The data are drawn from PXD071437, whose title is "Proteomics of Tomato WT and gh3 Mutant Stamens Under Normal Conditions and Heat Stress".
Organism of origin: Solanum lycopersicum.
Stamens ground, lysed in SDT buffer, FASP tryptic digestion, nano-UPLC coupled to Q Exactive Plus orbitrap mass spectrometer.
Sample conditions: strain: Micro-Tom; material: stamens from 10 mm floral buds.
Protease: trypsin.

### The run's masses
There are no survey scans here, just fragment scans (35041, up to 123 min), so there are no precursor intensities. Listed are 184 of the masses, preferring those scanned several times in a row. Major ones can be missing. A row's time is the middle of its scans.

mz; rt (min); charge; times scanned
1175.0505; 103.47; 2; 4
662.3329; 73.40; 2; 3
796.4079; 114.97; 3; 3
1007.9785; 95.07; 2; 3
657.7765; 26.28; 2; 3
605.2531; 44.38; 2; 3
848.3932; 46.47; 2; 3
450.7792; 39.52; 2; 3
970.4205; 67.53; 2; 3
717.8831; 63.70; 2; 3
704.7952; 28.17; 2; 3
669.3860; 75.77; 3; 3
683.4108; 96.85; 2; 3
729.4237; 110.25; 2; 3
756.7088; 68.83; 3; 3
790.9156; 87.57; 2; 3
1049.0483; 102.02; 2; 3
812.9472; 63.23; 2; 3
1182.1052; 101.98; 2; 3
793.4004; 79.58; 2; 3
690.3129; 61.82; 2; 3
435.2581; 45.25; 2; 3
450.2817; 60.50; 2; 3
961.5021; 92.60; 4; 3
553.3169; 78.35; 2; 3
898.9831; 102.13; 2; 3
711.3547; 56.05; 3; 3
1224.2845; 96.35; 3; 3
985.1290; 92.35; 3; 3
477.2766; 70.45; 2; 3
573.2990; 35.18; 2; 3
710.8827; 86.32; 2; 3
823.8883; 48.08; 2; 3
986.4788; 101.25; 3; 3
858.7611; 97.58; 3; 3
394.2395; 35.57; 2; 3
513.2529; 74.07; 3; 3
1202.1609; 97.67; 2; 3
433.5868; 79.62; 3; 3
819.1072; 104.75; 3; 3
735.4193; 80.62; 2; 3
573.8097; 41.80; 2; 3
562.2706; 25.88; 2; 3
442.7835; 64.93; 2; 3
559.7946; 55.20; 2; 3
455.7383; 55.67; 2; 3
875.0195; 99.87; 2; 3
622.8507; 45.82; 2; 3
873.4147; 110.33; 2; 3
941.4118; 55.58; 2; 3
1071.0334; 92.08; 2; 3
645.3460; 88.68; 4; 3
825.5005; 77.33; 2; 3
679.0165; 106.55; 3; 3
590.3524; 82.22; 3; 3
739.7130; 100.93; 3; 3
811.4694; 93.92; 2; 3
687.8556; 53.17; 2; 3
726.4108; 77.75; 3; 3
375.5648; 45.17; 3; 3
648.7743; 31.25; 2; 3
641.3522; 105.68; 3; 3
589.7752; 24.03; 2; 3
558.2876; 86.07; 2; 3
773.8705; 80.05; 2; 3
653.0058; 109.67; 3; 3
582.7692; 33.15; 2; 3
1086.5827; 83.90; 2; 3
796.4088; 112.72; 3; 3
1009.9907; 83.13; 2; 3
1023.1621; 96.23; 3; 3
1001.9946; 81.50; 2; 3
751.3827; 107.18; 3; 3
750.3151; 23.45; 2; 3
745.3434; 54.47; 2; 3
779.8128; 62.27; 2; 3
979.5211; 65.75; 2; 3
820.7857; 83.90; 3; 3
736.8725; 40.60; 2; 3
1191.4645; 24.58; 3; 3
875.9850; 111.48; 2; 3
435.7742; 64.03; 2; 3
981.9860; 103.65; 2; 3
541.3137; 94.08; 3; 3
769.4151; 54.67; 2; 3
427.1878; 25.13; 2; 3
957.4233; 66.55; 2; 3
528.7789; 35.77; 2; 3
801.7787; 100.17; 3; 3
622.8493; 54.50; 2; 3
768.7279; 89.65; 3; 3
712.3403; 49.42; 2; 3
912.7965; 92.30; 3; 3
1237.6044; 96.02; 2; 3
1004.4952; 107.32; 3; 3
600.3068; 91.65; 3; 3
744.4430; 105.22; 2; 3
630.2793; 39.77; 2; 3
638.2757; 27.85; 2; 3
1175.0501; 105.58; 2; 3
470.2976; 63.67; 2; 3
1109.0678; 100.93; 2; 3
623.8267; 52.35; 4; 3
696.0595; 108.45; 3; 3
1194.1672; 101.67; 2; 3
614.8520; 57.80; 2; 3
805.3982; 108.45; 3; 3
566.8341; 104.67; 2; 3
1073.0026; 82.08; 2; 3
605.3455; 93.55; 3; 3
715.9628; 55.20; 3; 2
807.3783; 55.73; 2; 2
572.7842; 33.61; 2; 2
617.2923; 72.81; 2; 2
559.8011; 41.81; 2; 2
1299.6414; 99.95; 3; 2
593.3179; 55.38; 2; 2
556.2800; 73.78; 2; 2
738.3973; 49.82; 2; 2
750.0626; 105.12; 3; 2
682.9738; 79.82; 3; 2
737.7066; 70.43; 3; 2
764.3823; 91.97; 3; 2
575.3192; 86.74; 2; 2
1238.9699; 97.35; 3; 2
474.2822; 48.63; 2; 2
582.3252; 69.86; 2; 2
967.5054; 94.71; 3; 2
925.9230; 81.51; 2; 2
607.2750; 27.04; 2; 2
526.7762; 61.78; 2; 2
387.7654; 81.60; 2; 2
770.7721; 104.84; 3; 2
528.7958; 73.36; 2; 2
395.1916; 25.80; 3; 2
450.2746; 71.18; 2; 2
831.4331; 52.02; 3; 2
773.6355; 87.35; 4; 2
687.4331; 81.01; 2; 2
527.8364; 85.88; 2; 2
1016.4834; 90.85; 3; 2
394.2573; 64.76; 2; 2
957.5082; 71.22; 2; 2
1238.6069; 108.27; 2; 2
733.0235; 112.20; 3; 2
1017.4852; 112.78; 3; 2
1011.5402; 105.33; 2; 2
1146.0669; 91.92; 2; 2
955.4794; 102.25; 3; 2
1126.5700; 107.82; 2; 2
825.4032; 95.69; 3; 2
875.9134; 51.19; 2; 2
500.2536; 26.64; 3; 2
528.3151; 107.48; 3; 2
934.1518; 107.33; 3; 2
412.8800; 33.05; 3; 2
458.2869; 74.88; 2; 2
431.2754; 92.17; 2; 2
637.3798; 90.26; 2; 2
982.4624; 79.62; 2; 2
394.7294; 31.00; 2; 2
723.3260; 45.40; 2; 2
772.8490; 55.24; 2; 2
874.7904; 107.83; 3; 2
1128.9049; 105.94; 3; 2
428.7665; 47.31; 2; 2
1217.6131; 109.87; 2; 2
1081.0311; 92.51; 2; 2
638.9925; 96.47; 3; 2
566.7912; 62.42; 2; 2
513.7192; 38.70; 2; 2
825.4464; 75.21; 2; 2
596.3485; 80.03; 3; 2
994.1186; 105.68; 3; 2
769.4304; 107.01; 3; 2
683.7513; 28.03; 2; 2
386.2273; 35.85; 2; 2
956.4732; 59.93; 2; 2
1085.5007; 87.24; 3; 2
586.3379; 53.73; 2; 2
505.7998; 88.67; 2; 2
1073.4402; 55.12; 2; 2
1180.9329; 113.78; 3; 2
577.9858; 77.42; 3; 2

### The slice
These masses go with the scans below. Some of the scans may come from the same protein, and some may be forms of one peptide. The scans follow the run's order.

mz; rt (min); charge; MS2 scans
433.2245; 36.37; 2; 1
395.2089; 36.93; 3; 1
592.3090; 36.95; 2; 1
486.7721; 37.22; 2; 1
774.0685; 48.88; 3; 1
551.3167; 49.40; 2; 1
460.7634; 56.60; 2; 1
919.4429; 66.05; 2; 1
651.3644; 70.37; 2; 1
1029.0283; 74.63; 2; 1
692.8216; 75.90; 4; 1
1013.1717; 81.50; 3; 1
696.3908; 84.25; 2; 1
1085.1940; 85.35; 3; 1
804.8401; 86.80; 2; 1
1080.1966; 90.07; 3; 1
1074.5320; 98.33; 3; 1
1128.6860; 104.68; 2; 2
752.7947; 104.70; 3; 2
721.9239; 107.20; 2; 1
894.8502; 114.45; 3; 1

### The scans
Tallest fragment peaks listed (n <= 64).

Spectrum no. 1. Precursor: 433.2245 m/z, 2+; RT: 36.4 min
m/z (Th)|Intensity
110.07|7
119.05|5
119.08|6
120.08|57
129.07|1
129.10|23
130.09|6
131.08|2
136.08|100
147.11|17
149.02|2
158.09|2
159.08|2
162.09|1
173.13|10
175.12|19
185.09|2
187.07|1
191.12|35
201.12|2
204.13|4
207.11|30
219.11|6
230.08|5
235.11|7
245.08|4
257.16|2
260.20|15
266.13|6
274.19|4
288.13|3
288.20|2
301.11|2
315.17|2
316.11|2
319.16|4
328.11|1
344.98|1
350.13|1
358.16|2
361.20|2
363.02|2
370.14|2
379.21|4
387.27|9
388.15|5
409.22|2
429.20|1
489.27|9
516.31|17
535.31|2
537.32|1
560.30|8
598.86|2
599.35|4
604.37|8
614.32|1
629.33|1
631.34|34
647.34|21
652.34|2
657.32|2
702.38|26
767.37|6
What each peak is: immonium Y = 136.08; y1-17 = 158.09; AD-28 internal = 159.08; y1 = 175.12; AD internal = 187.07; a2 = 207.11; b2 = 235.11; DE internal = 245.08; y2-17 = 257.16; y2 = 274.19; ADE internal = 316.11; b3 = 350.13; DEI internal = 358.16; y3 = 387.27; ADEI internal = 429.20; y4 = 516.31; y5-17 = 614.32; y5 = 631.34; y6 = 702.38
Proposed sequence: YADEIVR (very high)

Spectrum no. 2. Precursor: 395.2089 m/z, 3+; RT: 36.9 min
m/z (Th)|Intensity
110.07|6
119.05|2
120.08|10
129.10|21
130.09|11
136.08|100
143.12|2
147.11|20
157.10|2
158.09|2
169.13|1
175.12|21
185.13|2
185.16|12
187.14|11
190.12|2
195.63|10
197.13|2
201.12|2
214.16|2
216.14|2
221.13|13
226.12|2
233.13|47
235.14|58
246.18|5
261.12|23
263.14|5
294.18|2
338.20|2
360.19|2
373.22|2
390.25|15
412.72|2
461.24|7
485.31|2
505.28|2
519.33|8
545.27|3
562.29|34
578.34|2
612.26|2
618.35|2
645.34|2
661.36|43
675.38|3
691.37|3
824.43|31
What each peak is: VG-28 internal = 129.10; immonium Y = 136.08; VG internal = 157.10; y1-17 = 158.09; VP-28 internal = 169.13; y1 = 175.12; y3(2+) = 195.63; VP internal = 197.13; SK internal = 216.14; PY-28 internal = 233.13; a2 = 235.14; PY internal = 261.12; b2 = 263.14; b3 = 360.19; y3-17 = 373.22; y3 = 390.25; y7(2+) = 412.72; y8(2+) = 461.24; y4 = 505.28; y5-17 = 545.27; y5 = 562.29; y6 = 661.36; y7 = 824.43
Proposed sequence: YVPYVGDSKR (very high)

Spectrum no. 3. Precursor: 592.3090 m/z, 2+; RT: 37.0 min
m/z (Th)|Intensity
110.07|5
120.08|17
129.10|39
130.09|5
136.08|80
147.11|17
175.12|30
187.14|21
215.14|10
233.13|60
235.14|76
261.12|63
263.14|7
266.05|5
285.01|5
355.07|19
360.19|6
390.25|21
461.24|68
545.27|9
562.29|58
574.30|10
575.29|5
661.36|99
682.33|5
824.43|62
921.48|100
The same neutral mass as scan 2, in a different charge state and at about the same time. Shared peaks include scan 2's b2, b3, y1, y3, y5, y6, y7 and y8(2+).
What each peak is: immonium Y = 136.08; y1 = 175.12; PY-28 internal = 233.13; a2 = 235.14; PY internal = 261.12; b2 = 263.14; b3 = 360.19; y3 = 390.25; y8(2+) = 461.24; y5-17 = 545.27; y5 = 562.29; y6 = 661.36; y7 = 824.43; y8 = 921.48
Proposed sequence: YVPYVGDSKR (very high)

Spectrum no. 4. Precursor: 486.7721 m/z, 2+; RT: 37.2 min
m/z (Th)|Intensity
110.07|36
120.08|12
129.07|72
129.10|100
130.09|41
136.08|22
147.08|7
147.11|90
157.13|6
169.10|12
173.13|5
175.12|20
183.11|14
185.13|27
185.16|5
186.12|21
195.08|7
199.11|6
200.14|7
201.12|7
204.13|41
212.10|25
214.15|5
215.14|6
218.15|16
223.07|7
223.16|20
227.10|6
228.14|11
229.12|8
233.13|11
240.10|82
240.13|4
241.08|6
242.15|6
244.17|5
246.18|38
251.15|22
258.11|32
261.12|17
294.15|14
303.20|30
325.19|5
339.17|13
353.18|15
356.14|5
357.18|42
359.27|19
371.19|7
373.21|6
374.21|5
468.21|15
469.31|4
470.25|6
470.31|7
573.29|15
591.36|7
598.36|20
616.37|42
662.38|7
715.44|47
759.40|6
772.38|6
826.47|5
What each peak is: y1-18 = 129.10; y1-17 = 130.09; y1 = 147.11; QV-28 internal = 200.14; VE-28 internal = 201.12; QI-28 internal = 214.15; QV internal = 228.14; VE internal = 229.12; b2-18 = 240.10; b2-17 = 241.08; QI internal = 242.15; y4(2+) = 244.17; y2 = 246.18; b2 = 258.11; b3-18 = 339.17; EQI-18 internal = 353.18; b3 = 357.18; y3 = 359.27; EQI internal = 371.19; b4-18 = 468.21; y4-18 = 469.31; y5-18 = 598.36; y5 = 616.37; y6 = 715.44; y7-17 = 826.47
Proposed sequence: EQVEQIVK (very high)

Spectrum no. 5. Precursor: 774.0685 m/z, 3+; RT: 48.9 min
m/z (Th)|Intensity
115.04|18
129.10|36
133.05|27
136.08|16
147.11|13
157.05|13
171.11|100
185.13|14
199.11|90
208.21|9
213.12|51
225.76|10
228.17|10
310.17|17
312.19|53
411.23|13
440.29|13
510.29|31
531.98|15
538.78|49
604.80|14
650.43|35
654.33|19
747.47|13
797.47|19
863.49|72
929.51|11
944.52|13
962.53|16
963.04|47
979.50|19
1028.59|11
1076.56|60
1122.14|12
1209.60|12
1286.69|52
What each peak is: nothing assigned
Proposed sequence: not identified

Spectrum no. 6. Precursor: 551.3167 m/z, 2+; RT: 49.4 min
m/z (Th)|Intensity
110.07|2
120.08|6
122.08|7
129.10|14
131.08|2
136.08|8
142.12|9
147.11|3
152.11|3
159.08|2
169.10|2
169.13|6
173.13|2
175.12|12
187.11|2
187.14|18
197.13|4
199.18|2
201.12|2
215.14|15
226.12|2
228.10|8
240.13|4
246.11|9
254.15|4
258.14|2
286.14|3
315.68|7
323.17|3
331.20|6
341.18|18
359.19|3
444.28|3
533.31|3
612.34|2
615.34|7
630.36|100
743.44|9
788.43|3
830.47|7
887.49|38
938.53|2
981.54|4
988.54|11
What each peak is: TG-28 internal = 131.08; TG internal = 159.08; SI-28 internal = 173.13; y1 = 175.12; a2 = 187.14; b2-18 = 197.13; SI internal = 201.12; b2 = 215.14; TGS-18 internal = 228.10; GSI-18 internal = 240.13; TGS internal = 246.11; b3-18 = 254.15; GSI internal = 258.14; PST internal = 286.14; y6(2+) = 315.68; a4 = 331.20; b4-18 = 341.18; b4 = 359.19; y6 = 630.36; y7 = 743.44; y8 = 830.47; y9 = 887.49; y10 = 988.54
Proposed sequence: LTGSIPSTIGR (very high)

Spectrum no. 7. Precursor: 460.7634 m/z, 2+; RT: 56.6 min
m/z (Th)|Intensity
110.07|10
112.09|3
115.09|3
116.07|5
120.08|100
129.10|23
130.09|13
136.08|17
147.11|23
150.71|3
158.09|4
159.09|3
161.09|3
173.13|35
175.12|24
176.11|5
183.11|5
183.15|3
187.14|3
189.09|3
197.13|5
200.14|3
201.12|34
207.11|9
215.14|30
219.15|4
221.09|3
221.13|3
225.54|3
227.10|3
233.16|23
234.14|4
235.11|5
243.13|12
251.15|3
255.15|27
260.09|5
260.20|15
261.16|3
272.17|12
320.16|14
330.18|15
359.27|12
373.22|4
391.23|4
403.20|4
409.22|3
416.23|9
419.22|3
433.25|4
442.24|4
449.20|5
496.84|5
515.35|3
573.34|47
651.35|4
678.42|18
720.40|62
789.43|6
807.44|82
What each peak is: immonium R-17 = 112.09; immonium F = 120.08; y1-17 = 158.09; ST-28 internal = 161.09; a2 = 173.13; y1 = 175.12; b2-18 = 183.11; ST internal = 189.09; b2 = 201.12; SF-28 internal = 207.11; FI-28 internal = 233.16; SF internal = 235.11; y2-17 = 255.15; FI internal = 261.16; y2 = 272.17; b3-18 = 330.18; y3 = 373.22; y4-18 = 442.24; y5 = 573.34; y6 = 720.40; y7-18 = 789.43; y7 = 807.44
Proposed sequence: ISFISTPR (very high)

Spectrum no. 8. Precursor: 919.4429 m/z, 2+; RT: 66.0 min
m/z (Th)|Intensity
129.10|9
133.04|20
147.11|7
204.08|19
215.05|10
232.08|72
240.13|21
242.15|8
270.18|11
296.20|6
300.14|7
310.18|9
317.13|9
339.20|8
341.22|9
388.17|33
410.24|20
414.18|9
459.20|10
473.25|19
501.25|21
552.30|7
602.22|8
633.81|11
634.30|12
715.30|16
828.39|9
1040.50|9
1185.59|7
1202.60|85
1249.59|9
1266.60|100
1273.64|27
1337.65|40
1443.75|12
What each peak is: y1-18 = 129.10; immonium C(cam) = 133.04; y1 = 147.11; a2 = 204.08; b2 = 232.08; GLA internal = 242.15; VGL internal = 270.18; y2 = 310.18; C[Carbamidomethyl]VG internal = 317.13; GLAP internal = 339.20; VGLA internal = 341.22; b4 = 388.17; a5 = 473.25; b5 = 501.25; y4 = 552.30; PENNM[Oxidation] internal = 602.22; y10(2+) = 633.81; PENNM[Oxidation]I internal = 715.30; y8 = 1040.50; y10-64 = 1202.60; y10 = 1266.60; y11-64 = 1273.64; y11 = 1337.65; y13-64 = 1443.75
Proposed sequence: AC[Carbamidomethyl]VGLAPENNM[Oxidation]ILEYK (very high)

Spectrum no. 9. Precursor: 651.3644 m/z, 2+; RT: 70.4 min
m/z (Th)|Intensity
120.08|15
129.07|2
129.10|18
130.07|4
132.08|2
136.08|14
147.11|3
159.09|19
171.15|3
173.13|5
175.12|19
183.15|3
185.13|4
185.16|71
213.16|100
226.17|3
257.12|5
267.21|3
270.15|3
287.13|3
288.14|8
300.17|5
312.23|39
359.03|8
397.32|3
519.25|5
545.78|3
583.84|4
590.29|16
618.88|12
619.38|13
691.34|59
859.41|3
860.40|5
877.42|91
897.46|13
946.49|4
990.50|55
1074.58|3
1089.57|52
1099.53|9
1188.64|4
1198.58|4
What each peak is: immonium W = 159.09; y1 = 175.12; a2 = 185.16; b2 = 213.16; y2-17 = 287.13; WT internal = 288.14; LW internal = 300.17; b3 = 312.23; y4 = 519.25; y5 = 590.29; y6 = 691.34; y7 = 877.42; y8 = 990.50; y9 = 1089.57; y10 = 1188.64
Proposed sequence: IVVLWTANTER (very high)
Likely interfering peptide: AGQIVTWVSDPMHGNTIK (3+, m/z 652.00): b2 = 129.07; y1 = 147.11; b3 = 257.12; y8 = 897.46; y10 = 1099.53; y11 = 1198.58

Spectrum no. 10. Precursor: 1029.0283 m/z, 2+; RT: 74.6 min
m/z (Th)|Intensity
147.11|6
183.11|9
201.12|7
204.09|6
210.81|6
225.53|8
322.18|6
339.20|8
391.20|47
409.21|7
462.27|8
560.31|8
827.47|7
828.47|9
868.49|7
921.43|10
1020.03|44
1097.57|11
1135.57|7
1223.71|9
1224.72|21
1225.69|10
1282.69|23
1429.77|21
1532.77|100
What each peak is: y1 = 147.11; IS-18 internal = 183.11; IS internal = 201.12; b3-17 = 322.18; b3 = 339.20; b4-17 = 409.21; y5 = 560.31; y8 = 921.43; prec-18(2+) = 1020.03; y10 = 1135.57; y14 = 1532.77
Proposed sequence: QPISVPSNVTLTMEGQDLK (high)

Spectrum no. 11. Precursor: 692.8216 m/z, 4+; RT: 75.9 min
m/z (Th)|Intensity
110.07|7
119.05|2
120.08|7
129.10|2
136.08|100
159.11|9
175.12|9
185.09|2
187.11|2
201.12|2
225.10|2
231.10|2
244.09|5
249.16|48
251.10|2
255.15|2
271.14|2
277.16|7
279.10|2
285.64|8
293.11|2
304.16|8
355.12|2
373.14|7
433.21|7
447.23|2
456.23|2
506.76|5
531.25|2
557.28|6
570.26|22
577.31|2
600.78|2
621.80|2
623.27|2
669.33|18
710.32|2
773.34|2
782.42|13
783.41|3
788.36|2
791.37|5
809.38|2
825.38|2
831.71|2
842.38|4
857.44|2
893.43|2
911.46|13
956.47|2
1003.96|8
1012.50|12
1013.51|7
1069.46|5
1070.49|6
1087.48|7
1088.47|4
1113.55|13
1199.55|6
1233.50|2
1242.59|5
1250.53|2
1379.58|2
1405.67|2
What each peak is: immonium H = 110.07; immonium Y = 136.08; SV-28 internal = 159.11; y1 = 175.12; SV internal = 187.11; HS internal = 225.10; ET internal = 231.10; EN internal = 244.09; a2 = 249.16; YD-28 internal = 251.10; b2 = 277.16; YD internal = 279.10; y4(2+) = 285.64; YE internal = 293.11; y2 = 304.16; ENE-18 internal = 355.12; ENE internal = 373.14; y3 = 433.21; y7-18(2+) = 447.23; y7(2+) = 456.23; y8(2+) = 506.76; y9(2+) = 557.28; y4 = 570.26; y10(2+) = 621.80; y5 = 669.33; y6 = 782.42; y19(3+) = 788.36; y13(2+) = 842.38; y7-18 = 893.43; y7 = 911.46; y16(2+) = 1003.96; y8 = 1012.50; y9 = 1113.55; y10 = 1242.59; y11 = 1405.67
Proposed sequence: YIENEIHSVYDYETTELVHEER (very high)

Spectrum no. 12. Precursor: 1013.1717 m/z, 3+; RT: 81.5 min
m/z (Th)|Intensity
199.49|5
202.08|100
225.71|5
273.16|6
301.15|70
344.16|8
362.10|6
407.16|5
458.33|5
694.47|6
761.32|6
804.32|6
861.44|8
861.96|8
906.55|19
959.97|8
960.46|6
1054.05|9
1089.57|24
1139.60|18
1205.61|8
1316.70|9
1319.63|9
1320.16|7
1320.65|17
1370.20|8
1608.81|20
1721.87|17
What each peak is: b2 = 202.08; a3 = 273.16; b3 = 301.15; ASNA internal = 344.16; DDM internal = 362.10; y4 = 458.33; y6 = 694.47; b7 = 761.32; y15(2+) = 861.44; y8 = 906.55; y19(2+) = 1054.05; y20(2+) = 1089.57; y12 = 1316.70; y24(2+) = 1319.63; y14 = 1608.81; y15 = 1721.87
Proposed sequence: SNVVDDMVASNAILYESGEHPDHVVVIK (high)

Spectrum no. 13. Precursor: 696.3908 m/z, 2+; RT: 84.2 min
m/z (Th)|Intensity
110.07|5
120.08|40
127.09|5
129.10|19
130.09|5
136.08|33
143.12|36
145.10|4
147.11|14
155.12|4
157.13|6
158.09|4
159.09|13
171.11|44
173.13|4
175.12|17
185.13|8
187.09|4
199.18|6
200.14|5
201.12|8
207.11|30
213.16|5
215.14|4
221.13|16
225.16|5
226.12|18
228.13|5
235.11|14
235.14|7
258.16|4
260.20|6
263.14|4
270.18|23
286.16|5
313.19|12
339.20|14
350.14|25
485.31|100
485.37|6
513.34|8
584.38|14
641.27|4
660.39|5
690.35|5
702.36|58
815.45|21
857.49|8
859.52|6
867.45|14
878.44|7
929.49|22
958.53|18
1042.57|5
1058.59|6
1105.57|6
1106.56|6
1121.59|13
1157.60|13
What each peak is: y1-18 = 129.10; y1-17 = 130.09; immonium Y = 136.08; a2 = 143.12; y1 = 147.11; immonium W = 159.09; b2 = 171.11; y2 = 260.20; b3 = 270.18; PQL internal = 339.20; y4 = 485.31; y5 = 584.38; y7 = 857.49; y8 = 958.53
Proposed sequence: GIVYTSWVPQLK with an M+1 precursor (very high)

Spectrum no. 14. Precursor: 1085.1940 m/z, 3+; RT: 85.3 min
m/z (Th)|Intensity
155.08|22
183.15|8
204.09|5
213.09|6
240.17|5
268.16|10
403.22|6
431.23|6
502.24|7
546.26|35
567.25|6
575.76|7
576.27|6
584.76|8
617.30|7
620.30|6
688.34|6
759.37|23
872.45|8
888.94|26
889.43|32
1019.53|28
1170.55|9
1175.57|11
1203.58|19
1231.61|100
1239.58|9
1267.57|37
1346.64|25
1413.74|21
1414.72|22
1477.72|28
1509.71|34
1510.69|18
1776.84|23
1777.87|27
What each peak is: PG internal = 155.08; DP internal = 213.09; LPG internal = 268.16; PGIY internal = 431.23; b8-18(2+) = 502.24; PGIYD internal = 546.26; b9-18(2+) = 575.76; b9(2+) = 584.76; y5 = 617.30; y6 = 688.34; y7 = 759.37; y8 = 872.45; y16(2+) = 888.94; y9 = 1019.53; b10-64 = 1203.58; y11 = 1231.61; b21-17(2+) = 1239.58; b10 = 1267.57; y12 = 1346.64; b12 = 1477.72; y13 = 1509.71; y16 = 1776.84
Proposed sequence: QLRPYM[Oxidation]ESM[Oxidation]VPLPGIYDPDFIAANQEAR (high)

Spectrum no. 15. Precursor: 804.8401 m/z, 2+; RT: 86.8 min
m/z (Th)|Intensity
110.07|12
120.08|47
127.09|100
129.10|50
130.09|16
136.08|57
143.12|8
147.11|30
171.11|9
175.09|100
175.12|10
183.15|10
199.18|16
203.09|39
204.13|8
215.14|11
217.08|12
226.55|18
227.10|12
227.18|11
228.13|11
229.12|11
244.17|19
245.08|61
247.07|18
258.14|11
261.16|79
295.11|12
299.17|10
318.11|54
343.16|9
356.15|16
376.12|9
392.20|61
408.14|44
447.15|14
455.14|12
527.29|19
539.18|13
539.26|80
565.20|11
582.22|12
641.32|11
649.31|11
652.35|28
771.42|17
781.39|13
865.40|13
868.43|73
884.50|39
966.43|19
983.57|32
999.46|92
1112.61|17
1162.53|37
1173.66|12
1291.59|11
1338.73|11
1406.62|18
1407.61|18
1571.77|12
What each peak is: immonium F = 120.08; y1-18 = 129.10; y1-17 = 130.09; immonium Y = 136.08; y1 = 147.11; a2 = 175.09; b2 = 203.09; y2 = 204.13; SE internal = 217.08; DE internal = 245.08; MD internal = 247.07; y3 = 261.16; YM internal = 295.11; b3 = 318.11; MDE internal = 376.12; y4 = 392.20; DEY internal = 408.14; b4 = 447.15; y5 = 539.26; y6 = 652.35; y7 = 781.39; y8 = 868.43; y9 = 999.46; y10 = 1162.53; y11 = 1291.59
Proposed sequence: AMDEYMSEIFMGGK (very high)

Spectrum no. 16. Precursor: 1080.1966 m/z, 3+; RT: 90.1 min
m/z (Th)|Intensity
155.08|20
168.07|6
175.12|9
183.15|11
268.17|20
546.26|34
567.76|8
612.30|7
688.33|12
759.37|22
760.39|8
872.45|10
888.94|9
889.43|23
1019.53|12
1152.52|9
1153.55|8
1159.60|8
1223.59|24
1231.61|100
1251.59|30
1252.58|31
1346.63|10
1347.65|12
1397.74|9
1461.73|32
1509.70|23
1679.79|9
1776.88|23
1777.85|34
What each peak is: PG internal = 155.08; y1 = 175.12; LPG internal = 268.17; PGIYD internal = 546.26; b9-18(2+) = 567.76; y6 = 688.33; y7 = 759.37; y8 = 872.45; y16(2+) = 888.94; y9 = 1019.53; b9 = 1152.52; a10 = 1223.59; y11 = 1231.61; b10 = 1251.59; b10+i = 1252.58; y12 = 1346.63; b12 = 1461.73; y13 = 1509.70; y15 = 1679.79; y16 = 1776.88
Proposed sequence: QLRPYM[Oxidation]ESMVPLPGIYDPDFIAANQEAR with an M+1 precursor (low); alternatively QLRPYMESM[Oxidation]VPLPGIYDPDFIAANQEAR with an M+1 precursor (very low)
The fragments leave the site open.

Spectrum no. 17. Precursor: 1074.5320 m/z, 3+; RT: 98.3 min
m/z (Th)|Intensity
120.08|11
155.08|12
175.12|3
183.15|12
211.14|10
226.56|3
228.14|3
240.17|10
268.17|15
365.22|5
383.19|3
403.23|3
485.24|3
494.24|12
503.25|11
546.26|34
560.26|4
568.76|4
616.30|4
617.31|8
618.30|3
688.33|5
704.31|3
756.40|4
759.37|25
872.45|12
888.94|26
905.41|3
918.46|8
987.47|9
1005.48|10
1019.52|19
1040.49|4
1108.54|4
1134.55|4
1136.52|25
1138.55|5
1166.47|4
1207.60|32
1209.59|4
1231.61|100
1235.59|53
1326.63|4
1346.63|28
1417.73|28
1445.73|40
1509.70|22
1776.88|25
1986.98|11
Compared with scan 14, this peptide measures about 31.99 Da lighter. Shared peaks include scan 14's y6, y7, y8, y9, y11, y12, y13 and y16(2+). Shifted by that mass, divided by the ion's charge: scan 14's b9(2+) to 568.76, b10 to 1235.59, b12 to 1445.73.
What each peak is: immonium F = 120.08; PG internal = 155.08; y1 = 175.12; PL-28 internal = 183.15; PL internal = 211.14; LPG internal = 268.17; PLPG internal = 365.22; FIAA internal = 403.23; y4-18 = 485.24; b8-18(2+) = 494.24; y4 = 503.25; PGIYD internal = 546.26; b9(2+) = 568.76; y11(2+) = 616.30; y5 = 617.31; b10(2+) = 618.30; y6 = 688.33; y7 = 759.37; y8 = 872.45; y16(2+) = 888.94; b7 = 918.46; b8-18 = 987.47; b8 = 1005.48; y9 = 1019.52; y10 = 1134.55; b9 = 1136.52; a10 = 1207.60; y11 = 1231.61; b10 = 1235.59; y12 = 1346.63; a12 = 1417.73; b12 = 1445.73; y13 = 1509.70; y16 = 1776.88; y18 = 1986.98
Proposed sequence: QLRPYMESMVPLPGIYDPDFIAANQEAR (very high)

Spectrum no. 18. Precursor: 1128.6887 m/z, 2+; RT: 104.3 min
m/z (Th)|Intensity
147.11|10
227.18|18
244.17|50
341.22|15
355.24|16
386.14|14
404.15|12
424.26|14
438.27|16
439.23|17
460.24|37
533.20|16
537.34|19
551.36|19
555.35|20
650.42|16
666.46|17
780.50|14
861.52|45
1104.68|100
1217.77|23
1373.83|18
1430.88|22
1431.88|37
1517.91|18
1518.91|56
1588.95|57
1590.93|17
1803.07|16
What each peak is: y1 = 147.11; b2 = 227.18; y2 = 244.17; LAGV internal = 341.22; b4 = 355.24; VLPN internal = 424.26; LPNI internal = 438.27; PNIN internal = 439.23; b6-18 = 537.34; b6 = 555.35; b7-18 = 650.42; y6 = 666.46; y7 = 780.50; y10 = 1104.68; y11 = 1217.77; y13 = 1373.83; y14 = 1430.88; y14+i = 1431.88; y15 = 1517.91; y16 = 1588.95; b17 = 1590.93; y18 = 1803.07
Proposed sequence: LLAGVTIASGGVLPNINPVLLPK (very high)

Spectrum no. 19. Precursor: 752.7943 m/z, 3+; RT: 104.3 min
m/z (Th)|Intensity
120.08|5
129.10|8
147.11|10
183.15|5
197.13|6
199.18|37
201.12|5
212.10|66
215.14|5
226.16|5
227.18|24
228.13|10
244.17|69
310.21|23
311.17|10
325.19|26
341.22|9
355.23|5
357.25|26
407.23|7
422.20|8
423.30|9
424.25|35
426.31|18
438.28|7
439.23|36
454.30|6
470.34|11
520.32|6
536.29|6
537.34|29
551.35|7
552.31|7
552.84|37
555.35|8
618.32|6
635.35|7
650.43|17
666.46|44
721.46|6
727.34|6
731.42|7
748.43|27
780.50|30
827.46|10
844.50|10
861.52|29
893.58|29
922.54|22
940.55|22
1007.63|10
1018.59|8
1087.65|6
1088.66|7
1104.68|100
The same neutral mass as scan 18, in a different charge state and at about the same time. Recurring here: scan 18's b2, b4, b6, y1, y2, y6, y7 and y10.
What each peak is: y1-18 = 129.10; y1 = 147.11; PV internal = 197.13; a2 = 199.18; VT internal = 201.12; PN internal = 212.10; TI internal = 215.14; y2-18 = 226.16; b2 = 227.18; NI internal = 228.13; y2 = 244.17; VLP internal = 310.21; NPV internal = 311.17; LPN internal = 325.19; LAGV internal = 341.22; b4 = 355.23; y3 = 357.25; PVLL internal = 423.30; a5 = 426.31; LPNI internal = 438.28; b5 = 454.30; y4 = 470.34; PNINP internal = 536.29; b6-18 = 537.34; y10(2+) = 552.84; b6 = 555.35; PNINPV internal = 635.35; b7-18 = 650.43; y6 = 666.46; b8-18 = 721.46; y7 = 780.50; y8 = 893.58; b11-18 = 922.54; b11 = 940.55; y9 = 1007.63; y10-17 = 1087.65; y10-17+i = 1088.66; y10 = 1104.68
Proposed sequence: LLAGVTIASGGVLPNINPVLLPK (very high)

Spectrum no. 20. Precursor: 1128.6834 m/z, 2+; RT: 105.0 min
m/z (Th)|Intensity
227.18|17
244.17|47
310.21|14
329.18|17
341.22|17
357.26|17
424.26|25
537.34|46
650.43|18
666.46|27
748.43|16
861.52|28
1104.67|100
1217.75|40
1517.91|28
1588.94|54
Same neutral mass as scan 19, in a different charge state. Recurring here: that scan's b2, y2, y3, y6 and y10.
What each peak is: b2 = 227.18; y2 = 244.17; VLP internal = 310.21; AGVT internal = 329.18; LAGV internal = 341.22; y3 = 357.26; VLPN internal = 424.26; b6-18 = 537.34; b7-18 = 650.43; y6 = 666.46; y10 = 1104.67; y11 = 1217.75; y15 = 1517.91; y16 = 1588.94
Proposed sequence: LLAGVTIASGGVLPNINPVLLPK (high)

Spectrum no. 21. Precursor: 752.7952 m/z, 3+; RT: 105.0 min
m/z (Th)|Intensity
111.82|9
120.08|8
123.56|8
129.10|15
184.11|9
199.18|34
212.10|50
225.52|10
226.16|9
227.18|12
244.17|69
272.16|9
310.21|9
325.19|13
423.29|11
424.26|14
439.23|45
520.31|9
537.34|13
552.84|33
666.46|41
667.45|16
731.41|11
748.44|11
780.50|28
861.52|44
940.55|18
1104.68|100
The same neutral mass as scan 18, at another charge. Recurring here: scan 18's b2, y2, y6, y7 and y10.
What each peak is: y1-18 = 129.10; PN-28 internal = 184.11; a2 = 199.18; PN internal = 212.10; y2-18 = 226.16; b2 = 227.18; y2 = 244.17; IAS internal = 272.16; VLP internal = 310.21; LPN internal = 325.19; VLPN internal = 424.26; PNIN internal = 439.23; b6-18 = 537.34; y10(2+) = 552.84; y6 = 666.46; y7 = 780.50; b11 = 940.55; y10 = 1104.68
Proposed sequence: LLAGVTIASGGVLPNINPVLLPK (high)

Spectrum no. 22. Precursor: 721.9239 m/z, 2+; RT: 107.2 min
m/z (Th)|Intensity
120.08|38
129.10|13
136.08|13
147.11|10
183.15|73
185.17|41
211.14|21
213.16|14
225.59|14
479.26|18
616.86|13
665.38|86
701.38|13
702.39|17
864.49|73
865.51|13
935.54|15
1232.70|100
What each peak is: immonium F = 120.08; y1-18 = 129.10; y1 = 147.11; a2 = 183.15; b2 = 211.14; y11(2+) = 616.86; y12(2+) = 665.38; y7 = 864.49; y8 = 935.54; y11 = 1232.70
Proposed sequence: LPPSLAPFLNFVK (high)

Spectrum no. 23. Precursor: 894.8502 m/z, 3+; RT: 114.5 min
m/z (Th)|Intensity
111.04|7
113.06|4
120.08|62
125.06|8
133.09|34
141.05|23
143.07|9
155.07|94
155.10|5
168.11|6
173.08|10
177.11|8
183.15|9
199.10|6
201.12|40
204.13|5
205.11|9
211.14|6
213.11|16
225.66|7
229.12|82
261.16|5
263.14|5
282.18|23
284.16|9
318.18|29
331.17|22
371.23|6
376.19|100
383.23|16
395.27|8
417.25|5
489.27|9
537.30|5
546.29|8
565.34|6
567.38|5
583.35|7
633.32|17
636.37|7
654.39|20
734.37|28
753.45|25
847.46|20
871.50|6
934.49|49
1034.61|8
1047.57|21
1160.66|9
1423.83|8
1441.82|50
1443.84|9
What each peak is: immonium F = 120.08; LP-28 internal = 183.15; a2 = 201.12; y2 = 204.13; LP internal = 211.14; b2 = 229.12; LF internal = 261.16; PLA internal = 282.18; PSV internal = 284.16; y3 = 318.18; VSLA internal = 371.23; b3 = 376.19; PSVV internal = 383.23; PLAL internal = 395.27; y4 = 417.25; b4 = 489.27; y5 = 546.29; PSVVSL internal = 583.35; y6 = 633.32; y7 = 734.37; y8 = 847.46; b8 = 871.50; y9 = 934.49; y10 = 1047.57; y11 = 1160.66; y14-18 = 1423.83; y14 = 1441.82
Proposed sequence: DLFLPSVVSLAVPLALLSLTSEVNGK (very high)

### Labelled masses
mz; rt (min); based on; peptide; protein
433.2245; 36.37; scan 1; YADEIVR; Large ribosomal subunit protein uL6c (A0A3Q7JYX1)
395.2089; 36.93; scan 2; YVPYVGDSKR; inositol-3-phosphate synthase (A0A3Q7GNM9)
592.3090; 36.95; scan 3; YVPYVGDSKR; inositol-3-phosphate synthase (A0A3Q7GNM9)
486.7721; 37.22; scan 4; EQVEQIVK; inositol-3-phosphate synthase (A0A3Q7GNM9)
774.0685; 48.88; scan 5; unknown; -
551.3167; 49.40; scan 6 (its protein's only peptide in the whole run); LTGSIPSTIGR; Leucine-rich repeat-containing N-terminal plant-type domain-containing protein (A0A3Q7JMX3) (rests on one peptide)
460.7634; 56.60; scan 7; ISFISTPR; Uncharacterized protein (A0A3Q7IQY4)
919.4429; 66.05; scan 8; AC[Carbamidomethyl]VGLAPENNM[Oxidation]ILEYK; inositol-3-phosphate synthase (A0A3Q7GNM9)
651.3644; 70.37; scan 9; IVVLWTANTER; inositol-3-phosphate synthase (A0A3Q7GNM9)
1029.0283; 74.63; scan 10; QPISVPSNVTLTMEGQDLK; Large ribosomal subunit protein uL6c (A0A3Q7JYX1)
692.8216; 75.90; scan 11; YIENEIHSVYDYETTELVHEER; inositol-3-phosphate synthase (A0A3Q7GNM9)
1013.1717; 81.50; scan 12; SNVVDDMVASNAILYESGEHPDHVVVIK; inositol-3-phosphate synthase (A0A3Q7GNM9)
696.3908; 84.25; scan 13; GIVYTSWVPQLK with an M+1 precursor; Uncharacterized protein (A0A3Q7IQY4)
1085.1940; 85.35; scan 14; QLRPYM[Oxidation]ESM[Oxidation]VPLPGIYDPDFIAANQEAR; inositol-3-phosphate synthase (A0A3Q7GNM9)
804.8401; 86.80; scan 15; AMDEYMSEIFMGGK; inositol-3-phosphate synthase (A0A3Q7GNM9)
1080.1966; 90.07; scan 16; QLRPYM[Oxidation]ESMVPLPGIYDPDFIAANQEAR with an M+1 precursor (site uncertain); inositol-3-phosphate synthase (A0A3Q7GNM9)
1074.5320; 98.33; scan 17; QLRPYMESMVPLPGIYDPDFIAANQEAR; inositol-3-phosphate synthase (A0A3Q7GNM9)
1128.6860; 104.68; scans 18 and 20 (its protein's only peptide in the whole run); LLAGVTIASGGVLPNINPVLLPK; Histone H2A.1 (P25469) (rests on one peptide)
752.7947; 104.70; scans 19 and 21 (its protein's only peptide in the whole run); LLAGVTIASGGVLPNINPVLLPK; Histone H2A.1 (P25469) (rests on one peptide)
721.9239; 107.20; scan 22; LPPSLAPFLNFVK; Uncharacterized protein (A0A3Q7IQY4)
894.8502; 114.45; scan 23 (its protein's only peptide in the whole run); DLFLPSVVSLAVPLALLSLTSEVNGK; Citrate transporter-like domain-containing protein (A0A3Q7IX50) (rests on one peptide)

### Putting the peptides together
- Scans 1 and 10: 2 peptides of Large ribosomal subunit protein uL6c (LOC101248086, A0A3Q7JYX1). These scans cover residues 53-71 and 211-217 of its 227 residues.
- Scans 2, 3, 4, 8, 9, 11, 12, 14, 15, 16 and 17: 8 peptides of inositol-3-phosphate synthase (LOC543809, A0A3Q7GNM9). These scans cover residues 15-36, 166-193, 204-211, 225-235, 360-411 and 495-510 of its 510 residues.
- Scans 7, 13 and 22: 3 peptides of Uncharacterized protein (A0A3Q7IQY4). These scans cover residues 42-49, 1265-1276 and 1854-1866 of its 2271 residues.